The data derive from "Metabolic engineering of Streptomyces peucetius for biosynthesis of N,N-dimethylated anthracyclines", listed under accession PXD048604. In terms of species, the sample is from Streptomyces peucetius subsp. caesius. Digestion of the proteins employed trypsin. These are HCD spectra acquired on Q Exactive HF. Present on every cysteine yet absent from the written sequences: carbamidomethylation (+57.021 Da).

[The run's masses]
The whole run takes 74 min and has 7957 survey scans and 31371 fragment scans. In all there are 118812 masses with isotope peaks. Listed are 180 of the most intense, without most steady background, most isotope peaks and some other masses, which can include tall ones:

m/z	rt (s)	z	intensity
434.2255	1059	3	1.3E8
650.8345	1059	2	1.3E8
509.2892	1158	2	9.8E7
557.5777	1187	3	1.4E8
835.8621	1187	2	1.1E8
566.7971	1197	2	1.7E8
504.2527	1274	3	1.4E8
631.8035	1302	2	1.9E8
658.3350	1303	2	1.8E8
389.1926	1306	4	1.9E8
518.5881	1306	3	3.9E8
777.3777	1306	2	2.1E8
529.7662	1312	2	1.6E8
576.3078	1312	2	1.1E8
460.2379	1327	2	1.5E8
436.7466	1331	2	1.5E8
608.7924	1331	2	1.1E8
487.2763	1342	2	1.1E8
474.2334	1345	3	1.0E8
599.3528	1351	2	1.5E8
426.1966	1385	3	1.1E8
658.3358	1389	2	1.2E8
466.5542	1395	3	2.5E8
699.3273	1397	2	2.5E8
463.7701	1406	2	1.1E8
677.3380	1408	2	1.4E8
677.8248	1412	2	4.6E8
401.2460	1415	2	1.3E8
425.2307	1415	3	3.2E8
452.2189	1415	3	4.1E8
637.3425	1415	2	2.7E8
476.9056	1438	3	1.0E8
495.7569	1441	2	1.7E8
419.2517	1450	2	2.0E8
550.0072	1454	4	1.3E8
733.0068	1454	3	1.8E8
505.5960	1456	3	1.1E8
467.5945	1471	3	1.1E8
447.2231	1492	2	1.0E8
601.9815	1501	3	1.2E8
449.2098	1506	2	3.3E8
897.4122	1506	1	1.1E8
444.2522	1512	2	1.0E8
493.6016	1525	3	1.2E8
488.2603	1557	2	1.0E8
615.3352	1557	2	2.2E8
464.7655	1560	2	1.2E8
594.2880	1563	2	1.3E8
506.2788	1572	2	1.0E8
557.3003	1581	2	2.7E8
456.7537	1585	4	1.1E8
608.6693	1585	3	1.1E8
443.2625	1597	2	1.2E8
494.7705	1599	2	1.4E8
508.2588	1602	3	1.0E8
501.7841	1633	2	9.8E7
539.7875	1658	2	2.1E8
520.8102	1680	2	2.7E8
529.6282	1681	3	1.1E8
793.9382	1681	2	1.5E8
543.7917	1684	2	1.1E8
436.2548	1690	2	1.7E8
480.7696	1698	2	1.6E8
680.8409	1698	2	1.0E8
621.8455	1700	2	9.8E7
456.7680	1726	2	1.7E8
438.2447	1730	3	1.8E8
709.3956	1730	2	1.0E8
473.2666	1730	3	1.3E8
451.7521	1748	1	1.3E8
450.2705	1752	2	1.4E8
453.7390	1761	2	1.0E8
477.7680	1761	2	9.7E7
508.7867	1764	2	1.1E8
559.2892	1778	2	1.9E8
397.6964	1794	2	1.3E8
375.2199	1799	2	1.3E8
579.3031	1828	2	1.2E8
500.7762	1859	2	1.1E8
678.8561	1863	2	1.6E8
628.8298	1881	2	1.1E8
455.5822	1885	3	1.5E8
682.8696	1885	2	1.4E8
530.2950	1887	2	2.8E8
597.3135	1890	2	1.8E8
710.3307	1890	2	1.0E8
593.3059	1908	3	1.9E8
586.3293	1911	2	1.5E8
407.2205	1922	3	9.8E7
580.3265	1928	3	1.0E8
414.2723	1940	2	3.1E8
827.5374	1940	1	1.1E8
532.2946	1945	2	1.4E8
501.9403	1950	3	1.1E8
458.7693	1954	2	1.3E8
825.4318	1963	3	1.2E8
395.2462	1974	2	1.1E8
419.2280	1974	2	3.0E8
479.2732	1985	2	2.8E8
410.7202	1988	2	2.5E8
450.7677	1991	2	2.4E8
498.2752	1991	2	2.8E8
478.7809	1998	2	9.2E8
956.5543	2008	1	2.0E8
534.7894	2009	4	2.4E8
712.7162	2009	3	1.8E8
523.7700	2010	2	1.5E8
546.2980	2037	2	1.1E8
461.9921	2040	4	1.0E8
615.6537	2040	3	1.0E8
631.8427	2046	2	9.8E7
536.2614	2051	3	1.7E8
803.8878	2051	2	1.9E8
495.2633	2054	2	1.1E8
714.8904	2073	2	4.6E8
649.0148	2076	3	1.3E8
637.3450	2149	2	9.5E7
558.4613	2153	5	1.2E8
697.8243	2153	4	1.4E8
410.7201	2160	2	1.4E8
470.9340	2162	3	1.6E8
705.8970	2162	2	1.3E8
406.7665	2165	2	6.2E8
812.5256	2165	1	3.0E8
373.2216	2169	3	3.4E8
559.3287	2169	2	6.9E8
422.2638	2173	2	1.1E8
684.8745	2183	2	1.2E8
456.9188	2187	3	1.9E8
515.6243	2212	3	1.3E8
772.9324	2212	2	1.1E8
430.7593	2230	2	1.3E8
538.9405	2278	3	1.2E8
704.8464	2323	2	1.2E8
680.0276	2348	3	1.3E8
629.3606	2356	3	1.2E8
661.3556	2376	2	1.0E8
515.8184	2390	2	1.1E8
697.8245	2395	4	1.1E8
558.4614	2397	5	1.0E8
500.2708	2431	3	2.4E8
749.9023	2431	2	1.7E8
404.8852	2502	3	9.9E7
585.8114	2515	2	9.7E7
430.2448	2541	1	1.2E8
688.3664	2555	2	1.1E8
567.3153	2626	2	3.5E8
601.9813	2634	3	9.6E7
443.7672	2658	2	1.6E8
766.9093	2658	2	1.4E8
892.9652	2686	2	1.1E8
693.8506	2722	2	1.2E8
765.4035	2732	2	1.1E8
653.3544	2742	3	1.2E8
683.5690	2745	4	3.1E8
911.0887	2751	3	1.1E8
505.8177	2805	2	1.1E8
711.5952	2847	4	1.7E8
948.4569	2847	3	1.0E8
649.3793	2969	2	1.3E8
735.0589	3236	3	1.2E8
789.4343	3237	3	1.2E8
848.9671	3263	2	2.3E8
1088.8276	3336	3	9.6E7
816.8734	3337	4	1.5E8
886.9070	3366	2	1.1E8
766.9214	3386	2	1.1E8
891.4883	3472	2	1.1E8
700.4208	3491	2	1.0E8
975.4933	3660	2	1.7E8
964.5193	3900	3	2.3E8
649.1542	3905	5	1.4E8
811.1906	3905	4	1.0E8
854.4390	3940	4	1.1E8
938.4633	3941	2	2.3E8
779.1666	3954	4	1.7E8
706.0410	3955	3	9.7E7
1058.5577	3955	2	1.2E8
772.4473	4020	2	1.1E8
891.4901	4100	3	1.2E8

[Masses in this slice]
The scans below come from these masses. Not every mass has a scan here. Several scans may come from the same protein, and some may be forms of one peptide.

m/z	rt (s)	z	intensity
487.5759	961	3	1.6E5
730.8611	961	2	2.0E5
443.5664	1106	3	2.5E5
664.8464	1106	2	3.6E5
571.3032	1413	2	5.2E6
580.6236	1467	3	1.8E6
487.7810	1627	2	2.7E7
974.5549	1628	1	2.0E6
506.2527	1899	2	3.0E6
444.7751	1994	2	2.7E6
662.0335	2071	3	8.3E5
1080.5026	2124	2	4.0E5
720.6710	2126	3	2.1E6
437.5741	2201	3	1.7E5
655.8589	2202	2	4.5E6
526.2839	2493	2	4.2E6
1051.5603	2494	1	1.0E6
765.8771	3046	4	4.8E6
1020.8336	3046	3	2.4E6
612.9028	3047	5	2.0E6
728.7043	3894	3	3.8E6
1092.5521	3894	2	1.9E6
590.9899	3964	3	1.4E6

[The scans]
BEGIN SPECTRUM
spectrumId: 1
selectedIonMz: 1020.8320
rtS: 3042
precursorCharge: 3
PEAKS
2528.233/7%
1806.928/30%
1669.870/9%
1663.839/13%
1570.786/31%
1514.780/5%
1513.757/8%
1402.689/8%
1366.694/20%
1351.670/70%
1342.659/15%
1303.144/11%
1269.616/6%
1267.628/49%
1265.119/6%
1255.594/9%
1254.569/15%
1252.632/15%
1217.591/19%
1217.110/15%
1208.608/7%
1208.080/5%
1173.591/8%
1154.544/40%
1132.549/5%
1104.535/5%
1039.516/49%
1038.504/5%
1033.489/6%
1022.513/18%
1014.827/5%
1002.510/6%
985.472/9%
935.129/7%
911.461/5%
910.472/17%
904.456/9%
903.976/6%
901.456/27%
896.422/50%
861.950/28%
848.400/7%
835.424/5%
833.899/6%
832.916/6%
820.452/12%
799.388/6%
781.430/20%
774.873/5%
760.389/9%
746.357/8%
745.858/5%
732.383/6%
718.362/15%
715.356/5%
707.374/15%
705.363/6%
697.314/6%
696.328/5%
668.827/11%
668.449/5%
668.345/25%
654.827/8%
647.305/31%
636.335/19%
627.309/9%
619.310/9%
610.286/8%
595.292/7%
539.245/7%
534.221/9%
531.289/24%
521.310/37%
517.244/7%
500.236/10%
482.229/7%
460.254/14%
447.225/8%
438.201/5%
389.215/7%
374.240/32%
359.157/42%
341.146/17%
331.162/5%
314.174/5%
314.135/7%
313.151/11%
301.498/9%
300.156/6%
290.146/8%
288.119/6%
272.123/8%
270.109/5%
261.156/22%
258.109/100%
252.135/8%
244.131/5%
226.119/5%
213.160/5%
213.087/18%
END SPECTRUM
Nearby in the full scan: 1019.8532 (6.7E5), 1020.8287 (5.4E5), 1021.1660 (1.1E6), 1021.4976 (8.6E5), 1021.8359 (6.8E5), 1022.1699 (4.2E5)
Fragment annotation:
- VL internal, 213.16
- AAT-H2O internal, 226.12
- AAT internal, 244.13
- b3, 258.11
- PGD internal, 270.11
- y2, 290.15
- TPT internal, 300.16
- a4, 331.16
- b4-H2O, 341.15
- b4, 359.16
- y3, 389.22
- b5-H2O, 438.20
- y8-NH3^2, 447.23
- y4, 460.25
- y5, 531.29
- b6-H2O, 539.25
- b7-H2O, 610.29
- y6, 668.35
- b15^2, 696.33
- b8-H2O, 697.31
- b16^2, 745.86
- b16^2 M+1, 746.36
- y7, 781.43
- y15^2, 835.42
- y16^2, 903.98
- y8, 910.47
- y27^3, 935.13
- b11, 985.47
- precursor-H2O^3, 1014.83
- y19^2, 1038.50
- y9, 1039.52
- y10, 1154.54
- y22^2, 1173.59
- y23-H2O^2, 1208.08
- y23-NH3^2, 1208.61
- y23^2, 1217.11
- y24^2, 1252.63
- b14, 1254.57
- y11, 1267.63
- y25^2, 1303.14
- y26-H2O^2, 1342.66
- y26^2, 1351.67
- y12, 1366.69
- y13, 1513.76
- y14, 1570.79
- y15, 1669.87
- y16, 1806.93
Match: DAATPTASGGRPGDHVGFVLDEELHAAVDR
Confidence in the match: 0.99

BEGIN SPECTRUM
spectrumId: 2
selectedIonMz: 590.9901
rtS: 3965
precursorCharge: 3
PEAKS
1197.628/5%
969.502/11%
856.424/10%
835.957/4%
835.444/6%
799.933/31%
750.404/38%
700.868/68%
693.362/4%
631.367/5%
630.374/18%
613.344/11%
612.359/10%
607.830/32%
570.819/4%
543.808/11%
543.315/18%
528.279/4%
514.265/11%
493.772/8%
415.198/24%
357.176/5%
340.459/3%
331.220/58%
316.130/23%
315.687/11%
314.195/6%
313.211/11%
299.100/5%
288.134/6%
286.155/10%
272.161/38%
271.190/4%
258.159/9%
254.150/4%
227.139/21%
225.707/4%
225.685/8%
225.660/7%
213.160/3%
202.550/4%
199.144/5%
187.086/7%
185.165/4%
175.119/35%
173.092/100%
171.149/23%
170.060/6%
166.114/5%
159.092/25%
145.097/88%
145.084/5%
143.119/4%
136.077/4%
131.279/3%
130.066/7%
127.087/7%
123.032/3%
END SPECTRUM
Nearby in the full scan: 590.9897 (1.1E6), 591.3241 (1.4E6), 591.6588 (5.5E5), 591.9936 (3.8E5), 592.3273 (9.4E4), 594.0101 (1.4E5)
Fragment annotation:
- a2, 145.10
- immonium W, 159.09
- y2^2, 166.11
- VV-CO internal, 171.15
- b2, 173.09
- y1, 175.12
- VL-CO internal, 185.17
- VV internal, 199.14
- VL internal, 213.16
- b3-H2O, 254.15
- VW-CO internal, 258.16
- b3, 272.16
- VW internal, 286.16
- WE-CO internal, 288.13
- y2-H2O, 313.21
- y2-NH3, 314.20
- y5^2, 315.69
- WE internal, 316.13
- y2, 331.22
- LQD internal, 357.18
- VWE internal, 415.20
- y8^2, 493.77
- VVWE internal, 514.27
- WEVL internal, 528.28
- y9^2, 543.32
- y10^2, 607.83
- y5-H2O, 612.36
- y5-NH3, 613.34
- y5, 630.37
- y11^2, 700.87
- y12^2, 750.40
- y13^2, 799.93
- y7-NH3, 856.42
- y8-NH3, 969.50
- y10-NH3, 1197.63
Match: TAVVWEVLQDALDRR
Confidence in the match: 0.99

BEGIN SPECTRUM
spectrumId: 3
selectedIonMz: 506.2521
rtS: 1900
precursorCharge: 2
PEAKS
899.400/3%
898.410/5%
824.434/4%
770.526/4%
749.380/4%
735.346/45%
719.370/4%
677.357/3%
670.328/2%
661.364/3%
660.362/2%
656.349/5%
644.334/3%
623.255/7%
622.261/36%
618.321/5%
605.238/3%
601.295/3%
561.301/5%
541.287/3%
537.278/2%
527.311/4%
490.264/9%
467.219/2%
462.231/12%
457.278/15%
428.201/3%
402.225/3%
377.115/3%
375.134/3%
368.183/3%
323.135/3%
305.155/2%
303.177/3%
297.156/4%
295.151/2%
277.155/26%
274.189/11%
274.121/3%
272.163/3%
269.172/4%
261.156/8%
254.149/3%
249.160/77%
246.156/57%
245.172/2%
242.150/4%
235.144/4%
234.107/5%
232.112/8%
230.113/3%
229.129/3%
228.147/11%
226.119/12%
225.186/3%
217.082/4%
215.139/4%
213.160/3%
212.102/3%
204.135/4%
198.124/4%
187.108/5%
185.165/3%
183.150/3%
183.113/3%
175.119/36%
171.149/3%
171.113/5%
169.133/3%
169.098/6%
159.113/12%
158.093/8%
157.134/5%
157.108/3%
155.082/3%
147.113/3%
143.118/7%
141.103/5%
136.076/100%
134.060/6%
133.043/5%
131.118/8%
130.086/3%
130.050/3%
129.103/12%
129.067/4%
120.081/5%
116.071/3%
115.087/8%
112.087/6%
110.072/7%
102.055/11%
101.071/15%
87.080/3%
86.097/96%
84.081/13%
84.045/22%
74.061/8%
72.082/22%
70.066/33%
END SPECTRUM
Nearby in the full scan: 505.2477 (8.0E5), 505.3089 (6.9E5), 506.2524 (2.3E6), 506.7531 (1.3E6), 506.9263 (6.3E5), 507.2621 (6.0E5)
Fragment annotation:
- immonium T, 74.06
- immonium L/I, 86.10
- immonium R-NH3, 112.09
- immonium C(cam), 133.04
- immonium Y, 136.08
- y1-H2O, 157.11
- y1-NH3, 158.09
- y1, 175.12
- TD internal, 217.08
- y2-H2O, 228.15
- y2-NH3, 229.13
- y2, 246.16
- a2, 249.16
- LC internal, 274.12
- b2, 277.16
- CTD internal, 377.12
- y4, 462.23
- y5-NH3, 605.24
- y5, 622.26
- y6, 735.35
- y7, 898.41
Match: LYLCTDAR
Confidence in the match: 0.99

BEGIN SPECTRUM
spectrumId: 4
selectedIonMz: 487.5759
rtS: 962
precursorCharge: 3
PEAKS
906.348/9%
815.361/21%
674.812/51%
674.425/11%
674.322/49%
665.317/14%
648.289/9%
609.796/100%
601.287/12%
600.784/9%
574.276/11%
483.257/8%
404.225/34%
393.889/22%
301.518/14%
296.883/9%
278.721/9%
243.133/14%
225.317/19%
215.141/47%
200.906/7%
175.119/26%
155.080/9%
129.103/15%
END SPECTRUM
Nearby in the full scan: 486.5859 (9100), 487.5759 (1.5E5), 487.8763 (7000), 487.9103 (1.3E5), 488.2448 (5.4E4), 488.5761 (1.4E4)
Fragment annotation:
- y1, 175.12
- a2, 215.14
- b2, 243.13
- y4, 404.23
- y10^2, 574.28
- y11-H2O^2, 600.78
- y11-NH3^2, 601.29
- y11^2, 609.80
- y6, 648.29
- y12-H2O^2, 665.32
- y12^2, 674.32
Match: LEANRTQEDGATR
Confidence in the match: 0.99

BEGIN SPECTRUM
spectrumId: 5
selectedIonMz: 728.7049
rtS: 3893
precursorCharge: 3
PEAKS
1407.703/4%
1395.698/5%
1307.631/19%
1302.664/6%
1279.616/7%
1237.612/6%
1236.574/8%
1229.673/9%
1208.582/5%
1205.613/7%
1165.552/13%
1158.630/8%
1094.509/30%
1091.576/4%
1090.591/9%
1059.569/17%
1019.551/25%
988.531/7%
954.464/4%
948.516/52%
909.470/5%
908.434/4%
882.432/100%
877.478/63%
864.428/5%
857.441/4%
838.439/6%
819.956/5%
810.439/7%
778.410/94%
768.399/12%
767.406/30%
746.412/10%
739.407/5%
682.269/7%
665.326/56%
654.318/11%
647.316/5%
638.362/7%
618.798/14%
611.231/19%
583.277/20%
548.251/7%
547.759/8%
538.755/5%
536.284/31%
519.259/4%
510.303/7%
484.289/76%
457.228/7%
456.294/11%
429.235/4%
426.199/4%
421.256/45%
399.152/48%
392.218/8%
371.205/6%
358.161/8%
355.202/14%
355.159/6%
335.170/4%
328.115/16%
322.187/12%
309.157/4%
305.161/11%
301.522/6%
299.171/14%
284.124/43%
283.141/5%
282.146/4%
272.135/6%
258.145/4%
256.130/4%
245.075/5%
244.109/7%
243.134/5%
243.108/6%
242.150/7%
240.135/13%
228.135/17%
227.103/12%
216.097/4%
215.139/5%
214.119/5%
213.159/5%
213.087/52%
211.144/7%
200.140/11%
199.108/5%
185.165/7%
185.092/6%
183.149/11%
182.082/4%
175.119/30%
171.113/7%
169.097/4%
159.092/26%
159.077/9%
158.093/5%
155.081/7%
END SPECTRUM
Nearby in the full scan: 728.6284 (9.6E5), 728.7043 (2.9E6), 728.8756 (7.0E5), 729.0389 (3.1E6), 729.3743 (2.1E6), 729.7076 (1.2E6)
Fragment annotation:
- PG internal, 155.08
- y1-NH3, 158.09
- AV internal, 171.11
- y1, 175.12
- LP-CO internal, 183.15
- DP-CO internal, 185.09
- VL-CO internal, 185.17
- LP internal, 211.14
- DP internal, 213.09
- VL internal, 213.16
- AAA internal, 214.12
- LE-CO internal, 215.14
- AAV internal, 242.15
- LE internal, 243.13
- ED internal, 245.08
- b2, 272.14
- PGE internal, 284.12
- y2-NH3, 305.16
- y2, 322.19
- DPD internal, 328.12
- PDAA internal, 355.16
- LED internal, 358.16
- b3, 371.21
- PGED internal, 399.15
- y3, 421.26
- PDAAA internal, 426.20
- a4, 456.29
- VLED internal, 457.23
- b4, 484.29
- y4-NH3, 519.26
- y4, 536.28
- b10-H2O^2, 538.76
- b10^2, 547.76
- b11^2, 583.28
- PGEDPD internal, 611.23
- b12^2, 618.80
- b6, 638.36
- y5-H2O, 647.32
- b13^2, 654.32
- y5, 665.33
- a7, 739.41
- b7, 767.41
- y6, 778.41
- b8-H2O, 864.43
- y7, 877.48
- b8, 882.43
- y8, 948.52
- y9, 1019.55
- y10, 1090.59
- b10, 1094.51
- b11, 1165.55
- y11, 1205.61
- y12, 1302.66
- b13, 1307.63
Match: DRVLPGEDPDAAAVLEDVFR
Confidence in the match: 0.99
Apparently also in the isolation window: NLAVAEELETLVR (2+), giving b2 228.14, b3 299.17, y8 988.53, y9 1059.57, y10 1158.63, y11 1229.67

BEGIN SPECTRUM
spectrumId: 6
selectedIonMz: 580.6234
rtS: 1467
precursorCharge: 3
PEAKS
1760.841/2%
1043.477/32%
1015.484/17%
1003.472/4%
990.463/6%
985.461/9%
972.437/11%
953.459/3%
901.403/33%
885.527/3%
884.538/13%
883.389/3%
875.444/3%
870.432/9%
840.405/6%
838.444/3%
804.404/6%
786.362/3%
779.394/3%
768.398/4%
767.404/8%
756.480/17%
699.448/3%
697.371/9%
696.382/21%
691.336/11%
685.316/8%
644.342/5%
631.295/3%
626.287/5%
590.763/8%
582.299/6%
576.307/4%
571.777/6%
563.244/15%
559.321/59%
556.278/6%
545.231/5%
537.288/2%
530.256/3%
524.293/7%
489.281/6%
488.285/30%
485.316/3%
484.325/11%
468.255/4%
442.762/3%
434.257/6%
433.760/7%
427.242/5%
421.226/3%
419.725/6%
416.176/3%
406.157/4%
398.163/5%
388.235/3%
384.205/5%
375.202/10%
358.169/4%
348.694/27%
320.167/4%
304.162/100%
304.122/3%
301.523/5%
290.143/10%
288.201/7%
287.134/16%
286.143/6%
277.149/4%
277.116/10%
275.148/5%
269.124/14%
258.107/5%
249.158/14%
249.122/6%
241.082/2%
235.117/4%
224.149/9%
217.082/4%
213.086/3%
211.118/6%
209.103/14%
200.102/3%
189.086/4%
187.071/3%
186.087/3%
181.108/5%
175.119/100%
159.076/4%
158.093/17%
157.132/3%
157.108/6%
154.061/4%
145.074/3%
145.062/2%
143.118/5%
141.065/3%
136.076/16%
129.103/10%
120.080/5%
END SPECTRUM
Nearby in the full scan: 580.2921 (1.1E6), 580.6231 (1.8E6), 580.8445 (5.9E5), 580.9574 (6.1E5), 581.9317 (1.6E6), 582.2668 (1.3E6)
Fragment annotation:
- y1-H2O, 157.11
- y1-NH3, 158.09
- DA-CO internal, 159.08
- y1, 175.12
- AH-CO internal, 181.11
- DA internal, 187.07
- TD-CO internal, 189.09
- AQ internal, 200.10
- AH internal, 209.10
- b2-NH3, 211.12
- TD internal, 217.08
- QE internal, 258.11
- y2-NH3, 287.13
- y2, 304.16
- y6^2, 348.69
- y3-NH3, 358.17
- y3, 375.20
- y7^2, 384.21
- y8^2, 419.73
- b4, 427.24
- y4, 488.29
- b5, 556.28
- y5, 559.32
- b11^2, 590.76
- b12^2, 626.29
- b6, 685.32
- y6, 696.38
- y7, 767.40
- b7, 786.36
- y8, 838.44
- b8-H2O, 883.39
- b8, 901.40
- b9, 972.44
- a10, 1015.48
- b10, 1043.48
Match: ARAQEETDAAHALAER as its M+1 isotope
Confidence in the match: 0.99

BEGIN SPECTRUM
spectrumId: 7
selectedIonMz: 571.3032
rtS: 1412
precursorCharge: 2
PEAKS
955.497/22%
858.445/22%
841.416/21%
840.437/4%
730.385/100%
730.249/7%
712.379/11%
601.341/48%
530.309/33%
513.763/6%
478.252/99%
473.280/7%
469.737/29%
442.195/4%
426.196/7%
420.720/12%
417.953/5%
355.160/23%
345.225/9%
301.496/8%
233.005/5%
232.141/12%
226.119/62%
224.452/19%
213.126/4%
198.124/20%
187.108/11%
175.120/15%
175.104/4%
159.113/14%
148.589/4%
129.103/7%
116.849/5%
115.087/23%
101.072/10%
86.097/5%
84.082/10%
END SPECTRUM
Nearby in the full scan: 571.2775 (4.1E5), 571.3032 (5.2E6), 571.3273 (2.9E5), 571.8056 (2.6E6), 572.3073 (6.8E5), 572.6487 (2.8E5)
Fragment annotation:
- immonium L/I, 86.10
- immonium Q, 101.07
- a2, 159.11
- y1, 175.12
- b2, 187.11
- PQ-CO internal, 198.12
- PQ internal, 226.12
- y2, 232.14
- y3, 345.23
- PQE internal, 355.16
- y8-H2O^2, 420.72
- PQEA internal, 426.20
- SPQE internal, 442.20
- y9-NH3^2, 469.74
- y4, 473.28
- y9^2, 478.25
- y5, 530.31
- y6, 601.34
- y7-H2O, 712.38
- y7, 730.39
- y8-H2O, 840.44
- y8-NH3, 841.42
- y8, 858.45
- y9, 955.50
Match: VSPQEAGQIGR
Confidence in the match: 0.99

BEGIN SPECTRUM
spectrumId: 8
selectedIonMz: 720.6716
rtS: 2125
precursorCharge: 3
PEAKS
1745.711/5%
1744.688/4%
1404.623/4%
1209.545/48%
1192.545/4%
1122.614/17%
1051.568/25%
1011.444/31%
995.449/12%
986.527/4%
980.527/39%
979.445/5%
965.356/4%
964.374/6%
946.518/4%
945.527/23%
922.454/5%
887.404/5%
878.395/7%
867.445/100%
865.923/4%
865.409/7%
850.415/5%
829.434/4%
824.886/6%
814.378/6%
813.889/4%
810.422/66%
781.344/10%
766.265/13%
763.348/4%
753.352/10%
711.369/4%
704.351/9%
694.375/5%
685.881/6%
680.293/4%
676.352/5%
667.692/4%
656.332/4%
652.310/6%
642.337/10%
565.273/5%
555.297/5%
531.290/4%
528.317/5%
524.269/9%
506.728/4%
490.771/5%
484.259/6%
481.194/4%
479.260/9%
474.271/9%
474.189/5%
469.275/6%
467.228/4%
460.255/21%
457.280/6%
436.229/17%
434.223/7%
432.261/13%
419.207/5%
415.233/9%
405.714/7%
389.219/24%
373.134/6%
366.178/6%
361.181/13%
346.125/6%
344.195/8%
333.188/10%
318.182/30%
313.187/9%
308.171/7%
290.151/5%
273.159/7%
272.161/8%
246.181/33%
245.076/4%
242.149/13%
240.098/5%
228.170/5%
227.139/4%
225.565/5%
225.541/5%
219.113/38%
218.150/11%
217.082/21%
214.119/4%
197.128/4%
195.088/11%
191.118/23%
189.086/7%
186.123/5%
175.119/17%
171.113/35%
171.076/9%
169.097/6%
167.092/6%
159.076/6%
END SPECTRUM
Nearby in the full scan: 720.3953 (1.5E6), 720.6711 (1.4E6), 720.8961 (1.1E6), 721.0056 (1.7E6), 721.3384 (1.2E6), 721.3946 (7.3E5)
Fragment annotation:
- b2, 171.11
- y2-H2O, 228.17
- y2, 246.18
- b3, 272.16
- b9-H2O^2, 467.23
- y4, 524.27
- y14-H2O^2, 813.89
- y14-NH3^2, 814.38
- y15-H2O^2, 878.40
- y15^2, 887.40
- y17^2, 995.45
- y8, 1011.44
- y10, 1209.55
Match: GITDEQLGHPTPCTEYDVK
Confidence in the match: 0.90

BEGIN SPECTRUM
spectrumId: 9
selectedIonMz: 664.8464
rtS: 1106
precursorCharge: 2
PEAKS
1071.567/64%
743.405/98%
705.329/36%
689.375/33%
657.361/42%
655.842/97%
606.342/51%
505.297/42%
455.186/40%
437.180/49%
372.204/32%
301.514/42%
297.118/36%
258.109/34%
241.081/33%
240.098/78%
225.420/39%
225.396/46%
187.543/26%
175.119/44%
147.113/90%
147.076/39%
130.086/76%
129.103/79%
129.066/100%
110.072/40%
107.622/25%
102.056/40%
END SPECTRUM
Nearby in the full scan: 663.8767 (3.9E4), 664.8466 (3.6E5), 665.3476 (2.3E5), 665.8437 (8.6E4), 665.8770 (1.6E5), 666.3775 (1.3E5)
Fragment annotation:
- a1, 102.06
- immonium H, 110.07
- y1-H2O, 129.10
- y1-NH3, 130.09
- y1, 147.11
- b2-H2O, 240.10
- b2-NH3, 241.08
- b2, 258.11
- b3-H2O, 297.12
- y7^2, 372.20
- b5-H2O, 455.19
- y5, 505.30
- y6, 606.34
- precursor-H2O^2, 655.84
- b7-H2O, 705.33
- y7, 743.41
- y11, 1071.57
Match: EQGGTIHTGTTVK
Confidence in the match: 0.90

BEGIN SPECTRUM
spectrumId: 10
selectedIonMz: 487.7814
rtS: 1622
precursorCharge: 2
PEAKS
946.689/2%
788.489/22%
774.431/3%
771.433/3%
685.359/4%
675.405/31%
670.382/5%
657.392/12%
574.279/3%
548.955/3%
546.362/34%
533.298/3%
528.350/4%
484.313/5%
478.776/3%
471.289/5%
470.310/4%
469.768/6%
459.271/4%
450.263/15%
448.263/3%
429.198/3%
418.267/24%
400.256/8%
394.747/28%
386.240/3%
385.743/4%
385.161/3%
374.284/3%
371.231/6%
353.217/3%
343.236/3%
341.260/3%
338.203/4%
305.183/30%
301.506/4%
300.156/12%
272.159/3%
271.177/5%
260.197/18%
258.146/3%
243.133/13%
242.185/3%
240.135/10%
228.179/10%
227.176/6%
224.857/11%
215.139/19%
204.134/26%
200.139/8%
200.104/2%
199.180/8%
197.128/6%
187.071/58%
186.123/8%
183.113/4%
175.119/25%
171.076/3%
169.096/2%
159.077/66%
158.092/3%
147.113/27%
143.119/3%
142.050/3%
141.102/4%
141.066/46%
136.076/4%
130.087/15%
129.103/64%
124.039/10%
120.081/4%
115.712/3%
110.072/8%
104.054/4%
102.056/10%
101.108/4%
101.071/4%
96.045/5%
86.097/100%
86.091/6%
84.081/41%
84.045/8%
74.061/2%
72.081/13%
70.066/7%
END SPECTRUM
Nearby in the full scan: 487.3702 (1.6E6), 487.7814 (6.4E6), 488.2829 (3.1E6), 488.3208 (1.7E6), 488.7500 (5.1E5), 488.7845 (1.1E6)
Fragment annotation:
- immonium T, 74.06
- immonium E-H2O, 84.05
- immonium K-NH3, 84.08
- immonium L/I, 86.10
- immonium K, 101.11
- immonium E, 102.06
- y1-H2O, 129.10
- y1-NH3, 130.09
- y1, 147.11
- a2, 159.08
- y2-H2O, 186.12
- b2, 187.07
- LT-H2O internal, 197.13
- y2, 204.13
- LT internal, 215.14
- EK-H2O internal, 240.14
- KL internal, 242.19
- EL internal, 243.13
- EK internal, 258.15
- a3, 272.16
- b3, 300.16
- y3, 305.18
- y6^2, 338.20
- KLT internal, 343.24
- LEK-H2O internal, 353.22
- LEK internal, 371.23
- y7-H2O^2, 385.74
- y7^2, 394.75
- y4-H2O, 400.26
- y4, 418.27
- b4, 429.20
- y8-H2O^2, 450.26
- y8^2, 459.27
- precursor-H2O^2, 478.78
- LEKL internal, 484.31
- y5-H2O, 528.35
- y5, 546.36
- y6-H2O, 657.39
- b6, 670.38
- y6, 675.41
- b7, 771.43
- y7, 788.49
Match: GELEKLTGK
Confidence in the match: 0.99

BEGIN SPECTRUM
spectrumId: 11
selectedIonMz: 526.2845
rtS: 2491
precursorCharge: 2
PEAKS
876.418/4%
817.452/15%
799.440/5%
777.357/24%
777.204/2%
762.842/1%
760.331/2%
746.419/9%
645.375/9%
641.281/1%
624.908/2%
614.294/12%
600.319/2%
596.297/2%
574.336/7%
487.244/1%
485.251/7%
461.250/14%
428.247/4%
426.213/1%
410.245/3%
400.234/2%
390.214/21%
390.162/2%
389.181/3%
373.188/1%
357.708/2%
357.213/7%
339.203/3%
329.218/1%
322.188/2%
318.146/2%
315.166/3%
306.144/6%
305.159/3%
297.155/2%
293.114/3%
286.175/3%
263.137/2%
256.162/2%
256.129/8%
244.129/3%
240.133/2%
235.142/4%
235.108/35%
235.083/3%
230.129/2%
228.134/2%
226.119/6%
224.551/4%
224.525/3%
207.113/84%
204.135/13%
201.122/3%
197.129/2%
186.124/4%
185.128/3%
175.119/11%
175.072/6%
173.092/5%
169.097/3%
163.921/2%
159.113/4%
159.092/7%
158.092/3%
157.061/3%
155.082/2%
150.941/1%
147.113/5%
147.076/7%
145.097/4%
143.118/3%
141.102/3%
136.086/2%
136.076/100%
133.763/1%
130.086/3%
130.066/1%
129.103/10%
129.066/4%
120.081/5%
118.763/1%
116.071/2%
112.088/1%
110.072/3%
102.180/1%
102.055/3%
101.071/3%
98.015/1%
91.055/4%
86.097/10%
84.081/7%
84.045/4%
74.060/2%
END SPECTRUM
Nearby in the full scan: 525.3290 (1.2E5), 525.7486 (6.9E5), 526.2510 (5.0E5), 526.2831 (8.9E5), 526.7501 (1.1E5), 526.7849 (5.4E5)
Fragment annotation:
- immonium T, 74.06
- immonium K-NH3, 84.08
- immonium L/I, 86.10
- y1-H2O, 129.10
- y1-NH3, 130.09
- immonium Y, 136.08
- AT-CO internal, 145.10
- y1, 147.11
- AT-H2O internal, 155.08
- immonium W, 159.09
- AT internal, 173.09
- AL internal, 185.13
- y2-H2O, 186.12
- y2, 204.14
- a2, 207.11
- ATA-H2O internal, 226.12
- b2, 235.11
- ATA internal, 244.13
- TAL internal, 286.18
- b3, 306.14
- ATAL internal, 357.21
- y3-NH3, 373.19
- b4-H2O, 389.18
- y3, 390.21
- y4, 461.25
- y5, 574.34
- y6, 645.38
- y7, 746.42
- y8-H2O, 799.44
- y8, 817.45
Match: AYATALAWGK
Confidence in the match: 0.99

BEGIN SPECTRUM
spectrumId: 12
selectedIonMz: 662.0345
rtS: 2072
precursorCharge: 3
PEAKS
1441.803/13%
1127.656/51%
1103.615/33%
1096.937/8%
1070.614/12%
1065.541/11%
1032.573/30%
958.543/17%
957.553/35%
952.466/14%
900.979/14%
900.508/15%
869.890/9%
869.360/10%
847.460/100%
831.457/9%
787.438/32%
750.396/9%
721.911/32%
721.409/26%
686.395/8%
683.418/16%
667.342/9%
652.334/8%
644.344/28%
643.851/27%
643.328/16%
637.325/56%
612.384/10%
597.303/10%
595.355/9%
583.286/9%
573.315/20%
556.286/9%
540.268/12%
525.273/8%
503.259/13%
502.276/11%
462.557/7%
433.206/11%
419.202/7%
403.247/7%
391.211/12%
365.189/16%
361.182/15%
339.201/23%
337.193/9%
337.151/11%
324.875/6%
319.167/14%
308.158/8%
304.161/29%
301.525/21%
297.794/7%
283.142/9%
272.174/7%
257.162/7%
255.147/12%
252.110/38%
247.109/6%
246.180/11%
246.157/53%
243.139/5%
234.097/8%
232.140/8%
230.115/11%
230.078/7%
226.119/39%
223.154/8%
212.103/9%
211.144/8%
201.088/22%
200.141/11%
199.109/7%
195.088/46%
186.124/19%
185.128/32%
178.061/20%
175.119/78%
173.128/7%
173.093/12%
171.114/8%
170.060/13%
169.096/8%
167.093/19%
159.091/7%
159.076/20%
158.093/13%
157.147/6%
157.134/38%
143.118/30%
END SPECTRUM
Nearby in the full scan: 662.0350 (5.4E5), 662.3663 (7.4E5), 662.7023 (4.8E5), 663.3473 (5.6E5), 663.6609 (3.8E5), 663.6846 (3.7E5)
Fragment annotation:
- a2, 157.13
- y1-NH3, 158.09
- y1, 175.12
- b2, 185.13
- ATG-H2O internal, 212.10
- ATG internal, 230.12
- AGK internal, 257.16
- y5^2, 319.17
- PQI internal, 339.20
- b6-H2O, 525.27
- y4, 540.27
- PQIAGK internal, 595.36
- y5, 637.33
- y13^2, 721.41
- y13^2 M+1, 721.91
- y7, 847.46
- y9, 1032.57
- y10, 1103.62
- y13, 1441.80
Match: IATGAEPQIAGKPLPPMHR
Confidence in the match: 0.99

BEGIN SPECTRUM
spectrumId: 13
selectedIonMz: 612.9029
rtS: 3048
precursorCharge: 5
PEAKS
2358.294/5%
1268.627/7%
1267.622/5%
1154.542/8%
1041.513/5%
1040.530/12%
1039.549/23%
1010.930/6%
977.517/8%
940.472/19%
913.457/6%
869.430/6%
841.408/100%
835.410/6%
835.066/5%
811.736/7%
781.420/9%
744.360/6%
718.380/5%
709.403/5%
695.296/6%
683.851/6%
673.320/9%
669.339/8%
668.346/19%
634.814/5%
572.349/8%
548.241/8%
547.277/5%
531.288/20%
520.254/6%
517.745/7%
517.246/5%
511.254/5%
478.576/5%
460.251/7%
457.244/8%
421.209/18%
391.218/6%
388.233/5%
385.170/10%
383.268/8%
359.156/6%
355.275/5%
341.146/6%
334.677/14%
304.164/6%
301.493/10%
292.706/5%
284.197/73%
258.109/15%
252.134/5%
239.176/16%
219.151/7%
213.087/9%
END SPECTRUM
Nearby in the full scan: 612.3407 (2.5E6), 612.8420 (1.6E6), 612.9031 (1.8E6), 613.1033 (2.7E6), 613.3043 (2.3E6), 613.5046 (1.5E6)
The same neutral mass as scan 1, at another charge and at about the same time. Recurring here: that scan's b3, b4, y4, y5, y6, y7, y10 and y11.
Fragment annotation:
- b3, 258.11
- y8^3, 304.16
- y6^2, 334.68
- b4-H2O, 341.15
- b4, 359.16
- y7^2, 391.22
- y4, 460.25
- y9-H2O^2, 511.25
- y9^2, 520.25
- y5, 531.29
- y6, 668.35
- y12^2, 683.85
- y7, 781.42
- y23^3, 811.74
- y24^3, 835.41
- y10, 1154.54
- y11, 1267.62
- y11 M+1, 1268.63
Match: DAATPTASGGRPGDHVGFVLDEELHAAVDR
Confidence in the match: 0.90

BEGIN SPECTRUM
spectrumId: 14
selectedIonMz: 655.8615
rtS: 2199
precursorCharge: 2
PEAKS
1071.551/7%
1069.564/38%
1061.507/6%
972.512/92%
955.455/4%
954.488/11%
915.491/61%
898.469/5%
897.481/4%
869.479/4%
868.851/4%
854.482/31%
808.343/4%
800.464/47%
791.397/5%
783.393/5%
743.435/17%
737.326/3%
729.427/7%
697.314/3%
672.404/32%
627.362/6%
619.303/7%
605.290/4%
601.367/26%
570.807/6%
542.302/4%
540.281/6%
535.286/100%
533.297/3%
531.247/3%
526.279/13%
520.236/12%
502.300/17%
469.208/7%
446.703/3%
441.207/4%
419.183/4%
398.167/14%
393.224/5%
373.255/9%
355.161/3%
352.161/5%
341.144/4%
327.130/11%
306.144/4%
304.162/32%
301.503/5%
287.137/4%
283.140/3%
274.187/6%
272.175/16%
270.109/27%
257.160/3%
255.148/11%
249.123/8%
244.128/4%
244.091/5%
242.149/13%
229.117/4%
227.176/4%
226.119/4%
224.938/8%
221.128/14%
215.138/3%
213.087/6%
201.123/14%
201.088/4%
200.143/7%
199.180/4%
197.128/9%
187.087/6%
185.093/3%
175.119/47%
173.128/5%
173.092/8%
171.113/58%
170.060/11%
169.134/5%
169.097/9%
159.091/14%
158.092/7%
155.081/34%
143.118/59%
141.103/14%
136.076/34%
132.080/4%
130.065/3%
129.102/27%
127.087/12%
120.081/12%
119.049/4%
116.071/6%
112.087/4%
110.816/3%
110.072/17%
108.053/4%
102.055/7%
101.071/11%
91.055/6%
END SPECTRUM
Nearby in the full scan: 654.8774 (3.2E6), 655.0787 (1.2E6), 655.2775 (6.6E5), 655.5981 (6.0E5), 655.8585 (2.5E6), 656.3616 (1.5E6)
Fragment annotation:
- immonium E, 102.06
- immonium R-NH3, 112.09
- PG-CO internal, 127.09
- AP-CO internal, 141.10
- a2, 143.12
- PG internal, 155.08
- y1-NH3, 158.09
- AP internal, 169.10
- b2, 171.11
- y1, 175.12
- VE-CO internal, 201.12
- APG internal, 226.12
- VE internal, 229.12
- b3, 242.15
- N(+0.98)GA internal, 244.09
- y2-NH3, 257.16
- PGN(+0.98) internal, 270.11
- y2, 274.19
- PGN(+0.98)G internal, 327.13
- APGN(+0.98) internal, 341.14
- y3, 373.26
- PGN(+0.98)GA internal, 398.17
- y4, 502.30
- y11-H2O^2, 526.28
- y11^2, 535.29
- y12^2, 570.81
- y5, 601.37
- y6, 672.40
- y7, 743.44
- y8, 800.46
- y9-H2O, 897.48
- y9-NH3, 898.47
- y9, 915.49
- y10, 972.51
- y11, 1069.56
Match: GIAPGN(+0.98)GAAVEVVR
Confidence in the match: 0.99

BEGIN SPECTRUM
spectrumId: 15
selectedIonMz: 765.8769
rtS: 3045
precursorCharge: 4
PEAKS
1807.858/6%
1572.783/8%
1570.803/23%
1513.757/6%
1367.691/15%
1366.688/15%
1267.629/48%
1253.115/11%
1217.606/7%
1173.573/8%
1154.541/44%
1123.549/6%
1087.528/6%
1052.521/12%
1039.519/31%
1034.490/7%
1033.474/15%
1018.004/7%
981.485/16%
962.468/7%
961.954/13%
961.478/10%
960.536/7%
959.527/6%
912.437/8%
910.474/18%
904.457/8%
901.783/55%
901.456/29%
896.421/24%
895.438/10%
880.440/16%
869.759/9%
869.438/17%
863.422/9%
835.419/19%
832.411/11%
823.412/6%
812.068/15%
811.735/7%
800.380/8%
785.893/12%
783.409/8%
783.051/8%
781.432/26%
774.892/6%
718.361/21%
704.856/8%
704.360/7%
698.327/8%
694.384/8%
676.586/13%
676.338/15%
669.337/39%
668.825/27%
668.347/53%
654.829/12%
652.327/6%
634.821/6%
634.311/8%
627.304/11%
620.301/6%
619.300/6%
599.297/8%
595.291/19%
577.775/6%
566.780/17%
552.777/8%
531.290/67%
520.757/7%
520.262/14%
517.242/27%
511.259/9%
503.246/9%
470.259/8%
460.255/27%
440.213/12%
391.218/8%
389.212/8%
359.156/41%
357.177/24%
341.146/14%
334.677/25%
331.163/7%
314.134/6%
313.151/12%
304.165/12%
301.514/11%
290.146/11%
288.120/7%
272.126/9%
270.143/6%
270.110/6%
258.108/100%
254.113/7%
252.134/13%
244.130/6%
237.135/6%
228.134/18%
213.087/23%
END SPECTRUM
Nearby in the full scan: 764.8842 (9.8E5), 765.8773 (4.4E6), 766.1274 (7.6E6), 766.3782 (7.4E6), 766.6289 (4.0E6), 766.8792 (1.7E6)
The same neutral mass as scan 13, in a different charge state and at about the same time. Shared peaks include that scan's y6^2, y7, y7^2, y8^3, y9^2, y10, y11 and y23^3.
Fragment annotation:
- HV internal, 237.14
- AAT internal, 244.13
- ATP-H2O internal, 252.13
- b3, 258.11
- PGD internal, 270.11
- ATP internal, 270.14
- y2, 290.15
- y8^3, 304.17
- a4, 331.16
- y6^2, 334.68
- b4-H2O, 341.15
- PTAS internal, 357.18
- b4, 359.16
- y3, 389.21
- y7^2, 391.22
- y4, 460.26
- y9-H2O^2, 511.26
- y9^2, 520.26
- y5, 531.29
- y10^2, 577.78
- y11^2, 634.31
- y6, 668.35
- y7, 781.43
- y14^2, 785.89
- y23^3, 811.74
- y23^3 M+1, 812.07
- y15^2, 835.42
- y16-NH3^2, 895.44
- y26^3, 901.46
- y26^3 M+1, 901.78
- y8, 910.47
- y17^2, 961.48
- y18-NH3^2, 981.49
- y9, 1039.52
- y10, 1154.54
- y22^2, 1173.57
- y11, 1267.63
- y12, 1366.69
- y12 M+1, 1367.69
- y13, 1513.76
- y14, 1570.80
Match: DAATPTASGGRPGDHVGFVLDEELHAAVDR
Confidence in the match: 0.99

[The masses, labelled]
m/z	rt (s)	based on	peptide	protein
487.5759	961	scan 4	LEANRTQEDGATR	-
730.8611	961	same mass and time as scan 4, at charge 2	LEANRTQEDGATR	-
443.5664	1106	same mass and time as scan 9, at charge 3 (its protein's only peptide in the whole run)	EQGGTIHTGTTVK	NAD(P)/FAD-dependent oxidoreductase (A0ABY6IEM5) (rests on one peptide)
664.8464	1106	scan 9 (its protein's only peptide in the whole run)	EQGGTIHTGTTVK	NAD(P)/FAD-dependent oxidoreductase (A0ABY6IEM5) (rests on one peptide)
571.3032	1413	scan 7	VSPQEAGQIGR	-
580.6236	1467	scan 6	ARAQEETDAAHALAER as its M+1 isotope	-
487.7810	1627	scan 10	GELEKLTGK	-
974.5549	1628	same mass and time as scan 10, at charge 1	GELEKLTGK	-
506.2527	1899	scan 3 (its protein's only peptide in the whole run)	LYLCTDAR	thiE (rests on one peptide)
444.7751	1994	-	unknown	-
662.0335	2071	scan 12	IATGAEPQIAGKPLPPMHR	HAD hydrolase-like protein (A0ABY6I3N8)
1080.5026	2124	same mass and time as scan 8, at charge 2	GITDEQLGHPTPCTEYDVK	-
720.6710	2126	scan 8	GITDEQLGHPTPCTEYDVK	-
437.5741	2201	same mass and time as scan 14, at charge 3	GIAPGN(+0.98)GAAVEVVR	HAD hydrolase-like protein (A0ABY6I3N8)
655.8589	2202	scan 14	GIAPGN(+0.98)GAAVEVVR	HAD hydrolase-like protein (A0ABY6I3N8)
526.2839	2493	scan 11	AYATALAWGK	-
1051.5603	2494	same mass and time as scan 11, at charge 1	AYATALAWGK	-
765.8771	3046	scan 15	DAATPTASGGRPGDHVGFVLDEELHAAVDR	-
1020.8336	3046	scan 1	DAATPTASGGRPGDHVGFVLDEELHAAVDR	-
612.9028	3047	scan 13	DAATPTASGGRPGDHVGFVLDEELHAAVDR	-
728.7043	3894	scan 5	DRVLPGEDPDAAAVLEDVFR	-
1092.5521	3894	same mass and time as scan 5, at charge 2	DRVLPGEDPDAAAVLEDVFR	-
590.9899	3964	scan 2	TAVVWEVLQDALDRR	-

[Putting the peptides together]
- Scans 12 and 14: 2 peptides of HAD hydrolase-like protein (OGH68_07735, A0ABY6I3N8). These scans cover residues 177-209 of its 342 residues.